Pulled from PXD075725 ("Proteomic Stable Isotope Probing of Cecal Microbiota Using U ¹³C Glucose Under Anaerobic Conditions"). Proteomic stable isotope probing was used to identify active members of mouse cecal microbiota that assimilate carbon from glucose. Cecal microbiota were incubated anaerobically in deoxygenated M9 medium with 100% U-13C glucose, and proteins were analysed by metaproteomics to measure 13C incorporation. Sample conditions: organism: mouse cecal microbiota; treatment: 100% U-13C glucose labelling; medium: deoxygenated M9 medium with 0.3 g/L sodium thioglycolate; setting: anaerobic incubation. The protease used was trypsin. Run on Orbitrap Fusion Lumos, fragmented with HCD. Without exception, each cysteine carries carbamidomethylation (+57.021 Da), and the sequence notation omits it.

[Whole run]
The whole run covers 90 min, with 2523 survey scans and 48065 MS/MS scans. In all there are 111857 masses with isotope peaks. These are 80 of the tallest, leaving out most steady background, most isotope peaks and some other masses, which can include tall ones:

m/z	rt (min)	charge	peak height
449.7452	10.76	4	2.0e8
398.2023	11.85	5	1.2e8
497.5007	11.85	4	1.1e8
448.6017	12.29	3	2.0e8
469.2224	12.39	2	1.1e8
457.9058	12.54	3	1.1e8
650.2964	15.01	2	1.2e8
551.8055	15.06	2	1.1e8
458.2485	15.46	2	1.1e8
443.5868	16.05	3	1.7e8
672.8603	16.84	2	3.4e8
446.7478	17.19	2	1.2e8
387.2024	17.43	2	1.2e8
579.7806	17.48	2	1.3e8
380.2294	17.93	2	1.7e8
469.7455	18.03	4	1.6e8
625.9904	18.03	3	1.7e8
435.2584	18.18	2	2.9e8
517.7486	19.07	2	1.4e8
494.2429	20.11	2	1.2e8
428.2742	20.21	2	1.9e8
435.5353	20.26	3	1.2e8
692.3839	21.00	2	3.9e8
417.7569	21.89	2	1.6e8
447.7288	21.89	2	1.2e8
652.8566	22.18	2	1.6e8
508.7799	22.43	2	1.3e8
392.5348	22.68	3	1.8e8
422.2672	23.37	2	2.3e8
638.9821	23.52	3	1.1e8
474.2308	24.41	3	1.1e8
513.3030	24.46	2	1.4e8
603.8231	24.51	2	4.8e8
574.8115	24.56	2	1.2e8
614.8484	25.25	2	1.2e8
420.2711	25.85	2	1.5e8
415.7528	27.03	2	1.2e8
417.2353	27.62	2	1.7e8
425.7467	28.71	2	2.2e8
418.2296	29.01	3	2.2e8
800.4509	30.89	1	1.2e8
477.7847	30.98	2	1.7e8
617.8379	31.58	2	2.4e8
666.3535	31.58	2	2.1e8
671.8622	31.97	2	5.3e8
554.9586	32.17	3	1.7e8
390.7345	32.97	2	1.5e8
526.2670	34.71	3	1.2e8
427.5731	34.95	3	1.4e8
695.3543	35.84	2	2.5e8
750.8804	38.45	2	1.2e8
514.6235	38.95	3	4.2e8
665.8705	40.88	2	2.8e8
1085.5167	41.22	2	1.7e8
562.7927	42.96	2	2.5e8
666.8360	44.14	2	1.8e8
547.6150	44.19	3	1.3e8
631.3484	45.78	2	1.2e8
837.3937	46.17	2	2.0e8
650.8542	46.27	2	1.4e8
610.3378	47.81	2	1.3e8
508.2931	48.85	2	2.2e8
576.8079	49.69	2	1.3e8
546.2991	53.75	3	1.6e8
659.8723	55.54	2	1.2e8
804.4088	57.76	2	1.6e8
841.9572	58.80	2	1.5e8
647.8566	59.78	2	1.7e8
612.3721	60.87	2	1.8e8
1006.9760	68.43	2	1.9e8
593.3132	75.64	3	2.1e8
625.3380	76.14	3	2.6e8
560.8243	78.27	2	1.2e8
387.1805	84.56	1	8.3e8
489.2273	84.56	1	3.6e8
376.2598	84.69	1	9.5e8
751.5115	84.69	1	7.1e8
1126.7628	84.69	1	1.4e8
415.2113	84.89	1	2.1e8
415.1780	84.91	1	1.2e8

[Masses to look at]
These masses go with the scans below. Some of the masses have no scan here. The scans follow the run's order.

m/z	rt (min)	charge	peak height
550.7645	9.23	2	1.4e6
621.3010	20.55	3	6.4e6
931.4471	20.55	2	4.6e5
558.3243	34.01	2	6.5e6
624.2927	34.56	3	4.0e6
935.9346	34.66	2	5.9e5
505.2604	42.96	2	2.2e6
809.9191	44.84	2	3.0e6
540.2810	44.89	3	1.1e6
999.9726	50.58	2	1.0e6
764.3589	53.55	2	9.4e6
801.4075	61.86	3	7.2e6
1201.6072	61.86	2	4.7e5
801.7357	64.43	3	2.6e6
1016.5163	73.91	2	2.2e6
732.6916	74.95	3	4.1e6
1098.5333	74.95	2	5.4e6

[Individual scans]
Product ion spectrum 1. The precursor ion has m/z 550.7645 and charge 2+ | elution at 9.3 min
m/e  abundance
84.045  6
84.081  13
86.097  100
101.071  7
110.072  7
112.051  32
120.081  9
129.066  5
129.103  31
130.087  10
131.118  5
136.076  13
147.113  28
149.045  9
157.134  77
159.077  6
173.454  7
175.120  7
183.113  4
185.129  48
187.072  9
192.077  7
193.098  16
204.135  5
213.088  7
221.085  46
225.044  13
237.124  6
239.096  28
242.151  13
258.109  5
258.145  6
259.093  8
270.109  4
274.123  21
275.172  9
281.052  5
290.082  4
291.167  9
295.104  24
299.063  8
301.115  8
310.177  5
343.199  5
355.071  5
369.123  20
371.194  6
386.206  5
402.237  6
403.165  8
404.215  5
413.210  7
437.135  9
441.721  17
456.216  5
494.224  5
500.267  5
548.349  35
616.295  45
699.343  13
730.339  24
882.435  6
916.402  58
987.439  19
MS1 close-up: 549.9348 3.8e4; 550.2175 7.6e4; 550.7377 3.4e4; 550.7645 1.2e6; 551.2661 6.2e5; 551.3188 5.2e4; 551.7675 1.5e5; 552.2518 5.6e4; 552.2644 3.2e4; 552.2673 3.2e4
Peak assignments: 147.113 [y1]; 275.172 [y2]; 404.215 [y3]; 616.295 [y5]; 730.339 [y6]; 916.402 [y8]; 987.439 [y9]; 494.224 [y9^2]; 185.129 [b2]; 242.151 [b3]; 371.194 [b4]; 129.103 [y1-H2O]; 130.087 [y1-NH3]; 258.145 [y2-NH3]; 386.206 [y3-H2O]; 157.134 [a2]; 343.199 [a4]; 129.066 [int. AG]; 159.077 [int. GE-CO]; 187.072 [int. GE]; 213.088 [int. PD]; 258.109 [int. EQ]; 301.115 [int. GEN]; 84.045 [imm. E-H2O]; 84.081 [imm. K-NH3]; 86.097 [imm. L/I]; 101.071 [imm. Q]
Putative peptide: LAGENPDEQK, 0.99

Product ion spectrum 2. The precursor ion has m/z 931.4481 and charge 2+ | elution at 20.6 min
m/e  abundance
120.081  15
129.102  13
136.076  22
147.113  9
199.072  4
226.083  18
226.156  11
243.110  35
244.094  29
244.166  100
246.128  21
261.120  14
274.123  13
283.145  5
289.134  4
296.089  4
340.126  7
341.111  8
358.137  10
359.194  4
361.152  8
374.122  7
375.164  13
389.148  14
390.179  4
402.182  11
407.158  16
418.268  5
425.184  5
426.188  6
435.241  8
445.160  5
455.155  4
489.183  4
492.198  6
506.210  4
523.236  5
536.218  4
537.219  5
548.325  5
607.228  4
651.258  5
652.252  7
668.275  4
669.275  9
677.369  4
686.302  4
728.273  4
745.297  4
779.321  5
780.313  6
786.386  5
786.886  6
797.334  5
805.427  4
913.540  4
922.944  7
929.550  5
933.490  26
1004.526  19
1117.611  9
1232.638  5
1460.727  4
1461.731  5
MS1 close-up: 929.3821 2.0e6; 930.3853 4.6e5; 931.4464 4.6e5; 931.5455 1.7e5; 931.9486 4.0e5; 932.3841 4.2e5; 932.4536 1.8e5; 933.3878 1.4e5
Peak assignments: 147.113 [y1]; 435.241 [y3]; 548.325 [y4]; 677.369 [y5]; 805.427 [y6]; 933.490 [y8]; 1004.526 [y9]; 1117.611 [y10]; 1232.638 [y11]; 1460.727 [y13]; 274.123 [b2]; 402.182 [b3]; 745.297 [b6]; 129.102 [y1-H2O]; 786.386 [y14-NH3^2]; 728.273 [b6-NH3]; 246.128 [a2]; 922.944 [p-NH3^2]; 786.886 [y14-NH3^2 isotope]; 1461.731 [y13 isotope]
Putative peptide: CLQNNDIAGAQELCKK, 0.99

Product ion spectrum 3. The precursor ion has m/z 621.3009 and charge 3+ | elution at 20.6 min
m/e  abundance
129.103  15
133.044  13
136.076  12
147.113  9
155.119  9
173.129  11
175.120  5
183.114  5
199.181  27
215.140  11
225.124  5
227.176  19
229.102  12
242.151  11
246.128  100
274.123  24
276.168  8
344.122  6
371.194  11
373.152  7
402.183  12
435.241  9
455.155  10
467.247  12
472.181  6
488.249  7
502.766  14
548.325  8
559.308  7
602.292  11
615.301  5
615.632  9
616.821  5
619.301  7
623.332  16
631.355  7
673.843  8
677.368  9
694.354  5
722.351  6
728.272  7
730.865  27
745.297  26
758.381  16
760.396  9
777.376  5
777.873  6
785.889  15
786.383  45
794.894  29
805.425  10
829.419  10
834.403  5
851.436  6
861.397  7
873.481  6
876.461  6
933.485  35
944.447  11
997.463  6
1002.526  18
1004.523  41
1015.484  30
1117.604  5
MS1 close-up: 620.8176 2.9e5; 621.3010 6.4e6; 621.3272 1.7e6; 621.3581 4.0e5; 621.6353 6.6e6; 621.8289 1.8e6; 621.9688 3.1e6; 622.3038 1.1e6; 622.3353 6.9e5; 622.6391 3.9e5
The same neutral mass as scan 2, in a different charge state and at about the same time. Recurring here: scan 2's y1, y3, y4, y5, y6, y8, y9 and y10.
Peak assignments: 147.113 [y1]; 435.241 [y3]; 548.325 [y4]; 677.368 [y5]; 805.425 [y6]; 876.461 [y7]; 933.485 [y8]; 467.247 [y8^2]; 1004.523 [y9]; 502.766 [y9^2]; 1117.604 [y10]; 559.308 [y10^2]; 616.821 [y11^2]; 673.843 [y12^2]; 730.865 [y13^2]; 794.894 [y14^2]; 851.436 [y15^2]; 274.123 [b2]; 402.183 [b3]; 745.297 [b6]; 129.103 [y1-H2O]; 722.351 [y13-NH3^2]; 785.889 [y14-H2O^2]; 786.383 [y14-NH3^2]; 728.272 [b6-NH3]; 133.044 [a1]; 246.128 [a2]; 615.301 [p-H2O^3]; 615.632 [p-NH3^3]; 242.151 [int. LQ]; 344.122 [int. NND]; 371.194 [int. QEL]; 472.181 [int. QNND]
Putative peptide: CLQNNDIAGAQELCKK, 0.99

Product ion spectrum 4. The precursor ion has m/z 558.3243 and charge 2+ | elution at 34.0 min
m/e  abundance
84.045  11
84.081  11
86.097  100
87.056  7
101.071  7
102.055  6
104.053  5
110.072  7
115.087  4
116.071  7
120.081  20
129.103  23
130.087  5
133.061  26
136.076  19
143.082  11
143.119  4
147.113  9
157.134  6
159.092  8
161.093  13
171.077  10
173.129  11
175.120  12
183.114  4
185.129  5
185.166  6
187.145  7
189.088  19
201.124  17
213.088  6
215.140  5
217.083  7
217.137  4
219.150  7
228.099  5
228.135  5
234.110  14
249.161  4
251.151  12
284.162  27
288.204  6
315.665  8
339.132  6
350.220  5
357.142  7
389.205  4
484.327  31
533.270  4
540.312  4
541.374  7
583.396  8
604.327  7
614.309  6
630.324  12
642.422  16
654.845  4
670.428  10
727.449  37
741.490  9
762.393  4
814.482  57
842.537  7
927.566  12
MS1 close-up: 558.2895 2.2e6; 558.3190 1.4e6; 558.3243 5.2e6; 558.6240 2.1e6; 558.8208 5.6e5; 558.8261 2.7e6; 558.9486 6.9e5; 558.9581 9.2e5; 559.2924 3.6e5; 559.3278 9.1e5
Peak assignments: 175.120 [y1]; 288.204 [y2]; 484.327 [y4]; 583.396 [y5]; 670.428 [y6]; 727.449 [y7]; 814.482 [y8]; 927.566 [y9]; 189.088 [b2]; 389.205 [b4]; 171.077 [b2-H2O]; 284.162 [b3-H2O]; 161.093 [a2]; 173.129 [int. LS-CO]; 183.114 [int. LS-H2O]; 187.145 [int. TL-CO]; 201.124 [int. LS]; 215.140 [int. TL]; 86.097 [imm. L/I]
Putative peptide: STLSGSVPVLR, 0.99

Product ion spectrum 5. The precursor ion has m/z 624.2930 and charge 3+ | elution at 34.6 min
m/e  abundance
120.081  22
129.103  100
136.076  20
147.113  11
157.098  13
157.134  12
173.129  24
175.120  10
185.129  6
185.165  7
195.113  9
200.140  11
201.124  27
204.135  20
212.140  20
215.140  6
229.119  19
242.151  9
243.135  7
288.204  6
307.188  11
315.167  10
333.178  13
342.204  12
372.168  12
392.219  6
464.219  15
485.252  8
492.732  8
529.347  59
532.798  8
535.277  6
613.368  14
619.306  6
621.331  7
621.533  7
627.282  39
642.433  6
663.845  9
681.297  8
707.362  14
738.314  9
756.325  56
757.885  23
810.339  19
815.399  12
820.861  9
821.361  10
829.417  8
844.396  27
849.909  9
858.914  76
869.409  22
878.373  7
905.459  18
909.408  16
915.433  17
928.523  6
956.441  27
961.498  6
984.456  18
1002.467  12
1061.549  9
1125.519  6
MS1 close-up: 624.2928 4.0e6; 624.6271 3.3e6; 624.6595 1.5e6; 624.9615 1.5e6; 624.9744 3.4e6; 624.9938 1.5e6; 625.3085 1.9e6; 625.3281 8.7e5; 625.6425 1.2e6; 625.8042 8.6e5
Peak assignments: 147.113 [y1]; 204.135 [y2]; 333.178 [y3]; 464.219 [y4]; 627.282 [y5]; 756.325 [y6]; 869.409 [y7]; 956.441 [y8]; 372.168 [b3]; 485.252 [b4]; 844.396 [b9]; 915.433 [b10]; 1002.467 [b11]; 129.103 [y1-H2O]; 315.167 [y3-H2O]; 738.314 [y6-H2O]; 984.456 [b11-H2O]; 492.732 [b11-H2O^2]; 120.081 [imm. F]; 136.076 [imm. Y]
Putative peptide: FSHISTGGGASLEYMEGK, 0.99

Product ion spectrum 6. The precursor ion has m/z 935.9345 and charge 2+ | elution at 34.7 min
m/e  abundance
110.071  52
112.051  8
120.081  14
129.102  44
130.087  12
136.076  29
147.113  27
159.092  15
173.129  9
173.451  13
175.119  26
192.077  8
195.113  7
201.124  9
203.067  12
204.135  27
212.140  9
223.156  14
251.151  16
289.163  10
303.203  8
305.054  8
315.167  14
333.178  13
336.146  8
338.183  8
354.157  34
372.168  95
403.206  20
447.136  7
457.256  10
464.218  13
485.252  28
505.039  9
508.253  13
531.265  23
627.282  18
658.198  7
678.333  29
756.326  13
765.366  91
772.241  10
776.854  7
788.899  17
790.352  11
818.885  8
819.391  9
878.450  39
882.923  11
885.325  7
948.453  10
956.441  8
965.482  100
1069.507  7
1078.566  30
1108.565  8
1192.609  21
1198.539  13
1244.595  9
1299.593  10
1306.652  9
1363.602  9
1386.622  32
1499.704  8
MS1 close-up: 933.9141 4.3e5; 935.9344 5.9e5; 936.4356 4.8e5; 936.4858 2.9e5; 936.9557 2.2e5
Same neutral mass as scan 5, at another charge and at about the same time. Recurring here: that scan's b4, y1, y2, y3, y4, y5, y6 and y8.
Peak assignments: 147.113 [y1]; 204.135 [y2]; 333.178 [y3]; 464.218 [y4]; 627.282 [y5]; 756.326 [y6]; 956.441 [y8]; 1198.539 [y12]; 1299.593 [y13]; 1386.622 [y14]; 1499.704 [y15]; 818.885 [y16^2]; 372.168 [b3]; 485.252 [b4]; 1244.595 [b13]; 129.102 [y1-H2O]; 130.087 [y1-NH3]; 315.167 [y3-H2O]; 354.157 [b3-H2O]; 457.256 [a4]; 338.183 [int. SHI]; 110.071 [imm. H]; 120.081 [imm. F]; 136.076 [imm. Y]; 819.391 [y16^2 isotope]
Putative peptide: FSHISTGGGASLEYMEGK, 0.99

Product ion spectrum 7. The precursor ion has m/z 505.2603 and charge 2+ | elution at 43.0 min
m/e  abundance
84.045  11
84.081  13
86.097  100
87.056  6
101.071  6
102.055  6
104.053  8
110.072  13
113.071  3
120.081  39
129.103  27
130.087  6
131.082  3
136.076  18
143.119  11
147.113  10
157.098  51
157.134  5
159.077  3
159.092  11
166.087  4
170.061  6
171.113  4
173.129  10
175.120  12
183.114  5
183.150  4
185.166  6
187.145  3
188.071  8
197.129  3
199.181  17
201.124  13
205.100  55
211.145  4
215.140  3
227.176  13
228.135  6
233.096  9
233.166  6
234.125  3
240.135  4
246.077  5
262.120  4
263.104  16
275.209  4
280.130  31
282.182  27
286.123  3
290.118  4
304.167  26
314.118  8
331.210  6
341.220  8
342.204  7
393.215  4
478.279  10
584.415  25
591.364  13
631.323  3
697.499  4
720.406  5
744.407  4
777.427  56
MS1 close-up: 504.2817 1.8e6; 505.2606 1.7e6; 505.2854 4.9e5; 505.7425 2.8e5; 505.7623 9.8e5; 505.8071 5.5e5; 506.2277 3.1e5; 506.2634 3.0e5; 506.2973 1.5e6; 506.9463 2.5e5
Peak assignments: 175.120 [y1]; 331.210 [y3]; 478.279 [y4]; 591.364 [y5]; 720.406 [y6]; 777.427 [y7]; 233.096 [b2]; 290.118 [b3]; 205.100 [a2]; 262.120 [a3]; 304.167 [int. FGV]; 84.045 [imm. E-H2O]; 86.097 [imm. L/I]; 102.055 [imm. E]; 104.053 [imm. M]; 120.081 [imm. F]
Putative peptide: TMGELFGVR, 0.99

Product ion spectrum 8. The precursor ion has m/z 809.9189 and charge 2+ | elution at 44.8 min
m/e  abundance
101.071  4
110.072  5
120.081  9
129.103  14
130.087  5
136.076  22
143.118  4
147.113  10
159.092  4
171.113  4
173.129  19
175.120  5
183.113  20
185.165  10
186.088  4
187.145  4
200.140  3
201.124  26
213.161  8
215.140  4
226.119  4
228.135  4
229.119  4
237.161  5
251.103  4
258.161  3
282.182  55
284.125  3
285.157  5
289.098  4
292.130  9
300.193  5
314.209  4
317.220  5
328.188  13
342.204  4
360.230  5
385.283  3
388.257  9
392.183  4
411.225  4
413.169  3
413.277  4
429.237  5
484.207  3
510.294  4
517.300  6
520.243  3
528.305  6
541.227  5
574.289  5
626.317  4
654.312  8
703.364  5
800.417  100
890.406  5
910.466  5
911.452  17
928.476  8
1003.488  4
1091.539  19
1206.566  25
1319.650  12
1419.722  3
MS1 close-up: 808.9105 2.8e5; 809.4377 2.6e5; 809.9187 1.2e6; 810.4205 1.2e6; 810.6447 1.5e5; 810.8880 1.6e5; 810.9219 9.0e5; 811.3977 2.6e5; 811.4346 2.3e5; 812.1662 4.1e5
Peak assignments: 147.113 [y1]; 317.220 [y3]; 388.257 [y4]; 517.300 [y5]; 703.364 [y7]; 800.417 [y8]; 928.476 [y9]; 1091.539 [y10]; 1206.566 [y11]; 1319.650 [y12]; 201.124 [b2]; 300.193 [b3]; 413.277 [b4]; 528.305 [b5]; 129.103 [y1-H2O]; 130.087 [y1-NH3]; 910.466 [y9-H2O]; 911.452 [y9-NH3]; 183.113 [b2-H2O]; 282.182 [b3-H2O]; 510.294 [b5-H2O]; 173.129 [a2]; 385.283 [a4]; 143.118 [int. GI-CO]; 171.113 [int. GI]; 185.165 [int. VL-CO]; 213.161 [int. VL]; 226.119 [int. QP]; 229.119 [int. LD]; 284.125 [int. PGE]; 292.130 [int. YQ]; 314.209 [int. TVL]; 328.188 [int. VLD]; 392.183 [int. LDY]; 413.169 [int. PGEE]; 429.237 [int. TVLD]; 484.207 [int. PGEEA]; 520.243 [int. LDYQ]; 541.227 [int. PGEEAG]; 101.071 [imm. Q]; 136.076 [imm. Y]
Putative peptide: VTVLDYQPGEEAGIK, 0.99

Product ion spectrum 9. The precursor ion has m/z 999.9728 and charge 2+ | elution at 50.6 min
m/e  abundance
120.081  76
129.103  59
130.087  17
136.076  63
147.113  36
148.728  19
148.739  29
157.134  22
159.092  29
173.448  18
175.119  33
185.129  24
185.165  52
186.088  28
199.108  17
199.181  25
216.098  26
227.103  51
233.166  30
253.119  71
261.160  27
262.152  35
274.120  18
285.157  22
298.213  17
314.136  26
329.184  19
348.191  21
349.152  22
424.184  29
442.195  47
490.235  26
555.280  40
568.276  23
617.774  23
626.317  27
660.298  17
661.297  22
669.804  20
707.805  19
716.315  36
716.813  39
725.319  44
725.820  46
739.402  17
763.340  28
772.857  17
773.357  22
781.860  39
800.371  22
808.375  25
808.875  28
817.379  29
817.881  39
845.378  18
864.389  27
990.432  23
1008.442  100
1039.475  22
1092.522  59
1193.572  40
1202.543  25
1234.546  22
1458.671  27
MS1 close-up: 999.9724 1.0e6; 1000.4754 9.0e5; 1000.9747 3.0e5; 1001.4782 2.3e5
Peak assignments: 253.119 [y2]; 349.152 [b3]; 763.340 [b7]; 864.389 [b8]; 1008.442 [b10]; 1234.546 [b12]; 617.774 [b12^2]; 725.319 [b14^2]; 781.860 [b15^2]; 817.379 [b16^2]; 348.191 [y3-H2O]; 990.432 [b10-H2O]; 716.315 [b14-H2O^2]; 772.857 [b15-H2O^2]; 808.375 [b16-H2O^2]; 298.213 [int. IAL]; 314.136 [int. SPE]; 329.184 [int. SQI]; 442.195 [int. PESQ]; 555.280 [int. PESQI]; 626.317 [int. PESQIA]; 120.081 [imm. F]; 136.076 [imm. Y]; 716.813 [b14-H2O^2 isotope]; 725.820 [b14^2 isotope]; 773.357 [b15-H2O^2 isotope]; 808.875 [b16-H2O^2 isotope]; 817.881 [b16^2 isotope]
Putative peptide: YGQGKNDTGSPESQIALFS, 0.99

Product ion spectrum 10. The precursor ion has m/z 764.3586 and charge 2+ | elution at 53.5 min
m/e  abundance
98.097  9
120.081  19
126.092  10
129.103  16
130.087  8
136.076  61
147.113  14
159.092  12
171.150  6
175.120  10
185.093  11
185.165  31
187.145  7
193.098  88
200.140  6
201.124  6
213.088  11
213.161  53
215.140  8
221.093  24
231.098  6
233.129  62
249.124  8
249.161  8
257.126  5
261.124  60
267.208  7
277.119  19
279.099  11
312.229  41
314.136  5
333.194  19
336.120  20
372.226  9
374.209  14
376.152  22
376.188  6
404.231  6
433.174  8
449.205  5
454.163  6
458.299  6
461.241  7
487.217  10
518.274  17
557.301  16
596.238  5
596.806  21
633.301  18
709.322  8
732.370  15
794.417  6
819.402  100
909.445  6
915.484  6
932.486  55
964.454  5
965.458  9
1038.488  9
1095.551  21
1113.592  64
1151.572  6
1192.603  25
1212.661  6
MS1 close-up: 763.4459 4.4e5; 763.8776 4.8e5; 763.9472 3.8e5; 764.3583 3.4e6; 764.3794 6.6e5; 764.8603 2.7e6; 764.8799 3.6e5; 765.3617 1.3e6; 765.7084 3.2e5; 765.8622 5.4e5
Peak assignments: 147.113 [y1]; 333.194 [y2]; 404.231 [y3]; 518.274 [y4]; 633.301 [y5]; 732.370 [y6]; 819.402 [y7]; 932.486 [y8]; 1095.551 [y9]; 1192.603 [y10]; 596.806 [y10^2]; 221.093 [b2]; 336.120 [b3]; 433.174 [b4]; 596.238 [b5]; 709.322 [b6]; 129.103 [y1-H2O]; 130.087 [y1-NH3]; 193.098 [a2]; 185.093 [int. DP-CO]; 201.124 [int. IS]; 213.088 [int. DP]; 233.129 [int. PY-CO]; 261.124 [int. PY]; 279.099 [int. YD]; 374.209 [int. PYI]; 376.152 [int. YDP]; 461.241 [int. PYIS]; 136.076 [imm. Y]; 159.092 [imm. W]
Putative peptide: GYDPYISVDNAWK, 0.99

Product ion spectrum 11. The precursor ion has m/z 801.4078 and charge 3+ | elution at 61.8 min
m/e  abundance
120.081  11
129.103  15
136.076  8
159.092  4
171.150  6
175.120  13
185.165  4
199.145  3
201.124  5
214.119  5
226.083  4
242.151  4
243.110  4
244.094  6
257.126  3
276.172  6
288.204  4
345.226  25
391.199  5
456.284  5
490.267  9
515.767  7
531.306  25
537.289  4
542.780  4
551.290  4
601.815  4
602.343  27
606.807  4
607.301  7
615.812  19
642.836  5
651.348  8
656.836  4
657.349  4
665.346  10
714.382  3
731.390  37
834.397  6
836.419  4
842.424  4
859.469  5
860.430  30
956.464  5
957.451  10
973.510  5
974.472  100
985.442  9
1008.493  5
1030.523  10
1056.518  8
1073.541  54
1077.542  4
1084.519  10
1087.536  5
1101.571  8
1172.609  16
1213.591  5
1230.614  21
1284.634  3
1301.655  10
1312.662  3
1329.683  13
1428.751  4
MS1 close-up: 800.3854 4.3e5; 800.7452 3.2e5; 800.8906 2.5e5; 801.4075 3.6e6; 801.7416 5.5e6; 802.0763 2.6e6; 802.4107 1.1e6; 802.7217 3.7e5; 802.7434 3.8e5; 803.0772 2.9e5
Peak assignments: 175.120 [y1]; 288.204 [y2]; 345.226 [y3]; 531.306 [y4]; 602.343 [y5]; 731.390 [y6]; 860.430 [y7]; 974.472 [y8]; 1073.541 [y9]; 1172.609 [y10]; 1301.655 [y11]; 276.172 [b2]; 391.199 [b3]; 490.267 [b4]; 859.469 [b7]; 973.510 [b8]; 515.767 [b9^2]; 1101.571 [b10]; 551.290 [b10^2]; 1230.614 [b11]; 615.812 [b11^2]; 1329.683 [b12]; 665.346 [b12^2]; 1428.751 [b13]; 836.419 [b15^2]; 956.464 [y8-H2O]; 957.451 [y8-NH3]; 1056.518 [y9-NH3]; 1284.634 [y11-NH3]; 714.382 [b6-NH3]; 542.780 [b10-NH3^2]; 1213.591 [b11-NH3]; 606.807 [b11-H2O^2]; 607.301 [b11-NH3^2]; 1312.662 [b12-NH3]; 656.836 [b12-NH3^2]; 171.150 [int. VV-CO]; 199.145 [int. VV]; 214.119 [int. VN]; 226.083 [int. NE-H2O]; 242.151 [int. LQ]; 243.110 [int. QN]; 244.094 [int. NE]; 257.126 [int. QQ]; 456.284 [int. KDVL]; 120.081 [imm. F]; 159.092 [imm. W]
Putative peptide: FKDVLQQNGAEVVNEEAWGLR, 0.95

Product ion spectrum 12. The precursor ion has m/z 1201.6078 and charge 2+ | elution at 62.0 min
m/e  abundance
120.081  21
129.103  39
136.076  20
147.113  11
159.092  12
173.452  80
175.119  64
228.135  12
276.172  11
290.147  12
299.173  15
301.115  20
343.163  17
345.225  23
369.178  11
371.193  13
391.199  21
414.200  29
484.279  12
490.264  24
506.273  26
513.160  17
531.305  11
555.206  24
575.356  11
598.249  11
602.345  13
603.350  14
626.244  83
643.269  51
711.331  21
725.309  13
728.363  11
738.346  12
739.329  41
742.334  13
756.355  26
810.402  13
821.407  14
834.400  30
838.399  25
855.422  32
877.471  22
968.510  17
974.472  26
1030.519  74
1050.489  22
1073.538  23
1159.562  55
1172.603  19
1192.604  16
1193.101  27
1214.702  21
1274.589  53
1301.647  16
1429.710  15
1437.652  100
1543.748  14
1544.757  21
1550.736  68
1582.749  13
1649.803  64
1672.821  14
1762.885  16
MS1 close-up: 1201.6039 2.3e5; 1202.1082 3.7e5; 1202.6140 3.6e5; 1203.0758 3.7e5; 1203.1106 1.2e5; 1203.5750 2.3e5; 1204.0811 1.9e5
Same neutral mass as scan 11, in a different charge state and at about the same time. Recurring here: that scan's y1, y3, y4, y5, y8, y9, y10 and y11.
Peak assignments: 175.119 [y1]; 345.225 [y3]; 531.305 [y4]; 602.345 [y5]; 974.472 [y8]; 1073.538 [y9]; 1172.603 [y10]; 1301.647 [y11]; 1429.710 [y13]; 1543.748 [y14]; 276.172 [b2]; 391.199 [b3]; 490.264 [b4]; 603.350 [b5]; 575.356 [a5]; 1192.604 [p-H2O^2]; 1193.101 [p-NH3^2]; 343.163 [int. VNE]; 120.081 [imm. F]; 159.092 [imm. W]; 1544.757 [y14 isotope]
Putative peptide: FKDVLQQNGAEVVNEEAWGLR, 0.99

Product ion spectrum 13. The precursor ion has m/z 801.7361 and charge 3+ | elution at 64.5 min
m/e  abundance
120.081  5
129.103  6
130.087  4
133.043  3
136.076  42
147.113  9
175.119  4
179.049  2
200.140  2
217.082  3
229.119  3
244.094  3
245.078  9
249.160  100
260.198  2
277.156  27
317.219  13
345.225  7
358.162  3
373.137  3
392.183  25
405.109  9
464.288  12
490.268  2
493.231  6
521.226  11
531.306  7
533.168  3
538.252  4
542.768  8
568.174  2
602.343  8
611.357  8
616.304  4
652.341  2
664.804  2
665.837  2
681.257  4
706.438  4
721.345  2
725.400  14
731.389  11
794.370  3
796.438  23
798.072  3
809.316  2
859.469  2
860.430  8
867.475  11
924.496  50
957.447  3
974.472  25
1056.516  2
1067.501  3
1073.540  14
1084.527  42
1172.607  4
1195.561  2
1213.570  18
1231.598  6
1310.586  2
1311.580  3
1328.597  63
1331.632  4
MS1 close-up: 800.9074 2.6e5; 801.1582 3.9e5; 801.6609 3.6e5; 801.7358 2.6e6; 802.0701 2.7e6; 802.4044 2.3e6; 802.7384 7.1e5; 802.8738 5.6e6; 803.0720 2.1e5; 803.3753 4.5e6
Relative to scan 11, this peptide measures about 0.98 Da heavier. The peaks in common include that scan's y3, y4, y5, y6, y7, y8, y9 and y10. Shifted by that mass, divided by the ion's charge: scan 11's b11 to 1231.598, b11^2 to 616.304, b12^2 to 665.837.
Peak assignments: 175.119 [y1]; 345.225 [y3]; 531.306 [y4]; 602.343 [y5]; 731.389 [y6]; 860.430 [y7]; 974.472 [y8]; 1073.540 [y9]; 1172.607 [y10]; 490.268 [b4]; 859.469 [b7]; 1231.598 [b11]; 616.304 [b11^2]; 665.837 [b12^2]; 957.447 [y8-NH3]; 1056.516 [y9-NH3]; 244.094 [int. N[Deamidated]GA]; 373.137 [int. NEE]; 120.081 [imm. F]
Putative peptide: FKDVLQQN[Deamidated]GAEVVNEEAWGLR, 0.90

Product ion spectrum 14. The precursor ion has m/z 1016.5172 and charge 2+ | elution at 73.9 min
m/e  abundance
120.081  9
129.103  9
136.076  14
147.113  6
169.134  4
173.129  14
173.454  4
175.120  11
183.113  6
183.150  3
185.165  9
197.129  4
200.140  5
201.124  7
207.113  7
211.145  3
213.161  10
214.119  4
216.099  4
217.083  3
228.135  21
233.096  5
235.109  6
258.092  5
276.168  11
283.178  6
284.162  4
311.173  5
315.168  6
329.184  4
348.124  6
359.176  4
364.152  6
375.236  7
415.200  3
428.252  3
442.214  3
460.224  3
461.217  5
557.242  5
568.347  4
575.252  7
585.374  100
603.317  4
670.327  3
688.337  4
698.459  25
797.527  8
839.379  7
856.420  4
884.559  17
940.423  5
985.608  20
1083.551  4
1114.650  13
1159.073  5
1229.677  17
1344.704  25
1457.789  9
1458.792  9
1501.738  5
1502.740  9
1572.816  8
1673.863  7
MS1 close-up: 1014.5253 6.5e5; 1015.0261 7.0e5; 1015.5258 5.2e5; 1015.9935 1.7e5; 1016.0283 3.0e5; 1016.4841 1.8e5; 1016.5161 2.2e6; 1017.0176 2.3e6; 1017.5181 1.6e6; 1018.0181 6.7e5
Peak assignments: 175.120 [y1]; 276.168 [y2]; 375.236 [y3]; 585.374 [y5]; 698.459 [y6]; 797.527 [y7]; 884.559 [y8]; 985.608 [y9]; 1114.650 [y10]; 1229.677 [y11]; 1344.704 [y12]; 1457.789 [y13]; 1572.816 [y14]; 1673.863 [y15]; 228.135 [b3]; 359.176 [b4]; 460.224 [b5]; 575.252 [b6]; 688.337 [b7]; 568.347 [y5-NH3]; 442.214 [b5-H2O]; 557.242 [b6-H2O]; 670.327 [b7-H2O]; 200.140 [a3]; 173.129 [int. VT-CO]; 183.113 [int. VT-H2O]; 183.150 [int. IP-CO]; 185.165 [int. VI-CO]; 201.124 [int. VT]; 211.145 [int. IP]; 213.161 [int. VI]; 217.083 [int. TD]; 233.096 [int. MT]; 348.124 [int. MTD]; 1458.792 [y13 isotope]
Putative peptide: AGVMTDLDDETSVIPLVTR, 0.99

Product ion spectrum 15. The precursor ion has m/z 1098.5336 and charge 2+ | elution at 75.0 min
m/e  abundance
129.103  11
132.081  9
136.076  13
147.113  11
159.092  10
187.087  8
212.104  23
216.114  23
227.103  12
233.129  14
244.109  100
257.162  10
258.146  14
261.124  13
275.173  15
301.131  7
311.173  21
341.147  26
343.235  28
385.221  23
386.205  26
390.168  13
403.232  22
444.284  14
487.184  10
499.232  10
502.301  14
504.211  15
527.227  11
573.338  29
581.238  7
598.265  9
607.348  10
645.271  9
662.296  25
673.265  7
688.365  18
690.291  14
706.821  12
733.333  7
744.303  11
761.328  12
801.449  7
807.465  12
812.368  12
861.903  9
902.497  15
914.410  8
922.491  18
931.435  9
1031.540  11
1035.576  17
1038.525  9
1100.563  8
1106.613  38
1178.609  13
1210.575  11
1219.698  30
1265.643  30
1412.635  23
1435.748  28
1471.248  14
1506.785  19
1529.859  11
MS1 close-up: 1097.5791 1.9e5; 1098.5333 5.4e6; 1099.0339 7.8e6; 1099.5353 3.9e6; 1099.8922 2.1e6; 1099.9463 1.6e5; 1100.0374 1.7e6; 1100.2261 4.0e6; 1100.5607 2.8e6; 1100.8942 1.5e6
Peak assignments: 147.113 [y1]; 275.173 [y2]; 403.232 [y3]; 502.301 [y4]; 573.338 [y5]; 688.365 [y6]; 801.449 [y7]; 902.497 [y8]; 1031.540 [y9]; 1178.609 [y10]; 1265.643 [y11]; 1435.748 [y13]; 1506.785 [y14]; 261.124 [b2]; 390.168 [b3]; 504.211 [b4]; 690.291 [b5]; 761.328 [b6]; 931.435 [b8]; 129.103 [y1-H2O]; 257.162 [y2-H2O]; 258.146 [y2-NH3]; 385.221 [y3-H2O]; 386.205 [y3-NH3]; 487.184 [b4-NH3]; 673.265 [b5-NH3]; 744.303 [b6-NH3]; 914.410 [b8-NH3]; 233.129 [a2]; 662.296 [a5]; 733.333 [a6]; 227.103 [int. PE]; 301.131 [int. NW]; 341.147 [int. PEN]; 527.227 [int. PENW]; 598.265 [int. PENWA]; 136.076 [imm. Y]; 159.092 [imm. W]
Putative peptide: YPENWAGLSFETLDAVQQK, 0.99

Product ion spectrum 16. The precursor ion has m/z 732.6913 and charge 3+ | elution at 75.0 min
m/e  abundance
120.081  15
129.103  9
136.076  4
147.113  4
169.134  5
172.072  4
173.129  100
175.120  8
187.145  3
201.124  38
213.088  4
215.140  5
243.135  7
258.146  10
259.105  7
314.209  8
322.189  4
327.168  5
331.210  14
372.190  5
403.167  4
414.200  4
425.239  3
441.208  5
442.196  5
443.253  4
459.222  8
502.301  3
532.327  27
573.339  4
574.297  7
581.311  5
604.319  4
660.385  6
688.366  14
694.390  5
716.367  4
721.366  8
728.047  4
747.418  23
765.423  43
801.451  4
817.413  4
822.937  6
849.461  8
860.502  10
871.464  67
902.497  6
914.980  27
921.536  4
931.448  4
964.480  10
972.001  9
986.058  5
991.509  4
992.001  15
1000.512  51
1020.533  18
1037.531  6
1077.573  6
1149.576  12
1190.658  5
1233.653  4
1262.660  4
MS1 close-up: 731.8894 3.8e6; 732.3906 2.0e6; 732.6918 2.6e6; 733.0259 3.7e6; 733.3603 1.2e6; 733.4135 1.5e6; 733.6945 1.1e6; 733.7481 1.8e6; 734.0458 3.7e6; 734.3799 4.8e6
Same neutral mass as scan 15, at another charge and at about the same time. The peaks in common include scan 15's y1, y4, y5, y6, y7 and y8.
Peak assignments: 147.113 [y1]; 502.301 [y4]; 573.339 [y5]; 688.366 [y6]; 801.451 [y7]; 902.497 [y8]; 129.103 [y1-H2O]; 258.146 [y2-NH3]; 120.081 [imm. F]; 136.076 [imm. Y]
Putative peptide: YPENWAGLSFETLDAVQQK, 0.90

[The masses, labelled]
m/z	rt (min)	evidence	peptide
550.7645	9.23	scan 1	LAGENPDEQK
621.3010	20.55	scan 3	CLQNNDIAGAQELCKK
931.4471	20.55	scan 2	CLQNNDIAGAQELCKK
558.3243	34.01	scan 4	STLSGSVPVLR
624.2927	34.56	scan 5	FSHISTGGGASLEYMEGK
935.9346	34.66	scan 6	FSHISTGGGASLEYMEGK
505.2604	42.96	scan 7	TMGELFGVR
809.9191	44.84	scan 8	VTVLDYQPGEEAGIK
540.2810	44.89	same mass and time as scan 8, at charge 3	VTVLDYQPGEEAGIK
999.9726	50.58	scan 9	YGQGKNDTGSPESQIALFS
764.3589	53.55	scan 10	GYDPYISVDNAWK
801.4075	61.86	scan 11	FKDVLQQNGAEVVNEEAWGLR
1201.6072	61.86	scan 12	FKDVLQQNGAEVVNEEAWGLR
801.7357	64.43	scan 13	FKDVLQQN[Deamidated]GAEVVNEEAWGLR
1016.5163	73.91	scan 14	AGVMTDLDDETSVIPLVTR
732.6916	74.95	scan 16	YPENWAGLSFETLDAVQQK
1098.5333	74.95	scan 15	YPENWAGLSFETLDAVQQK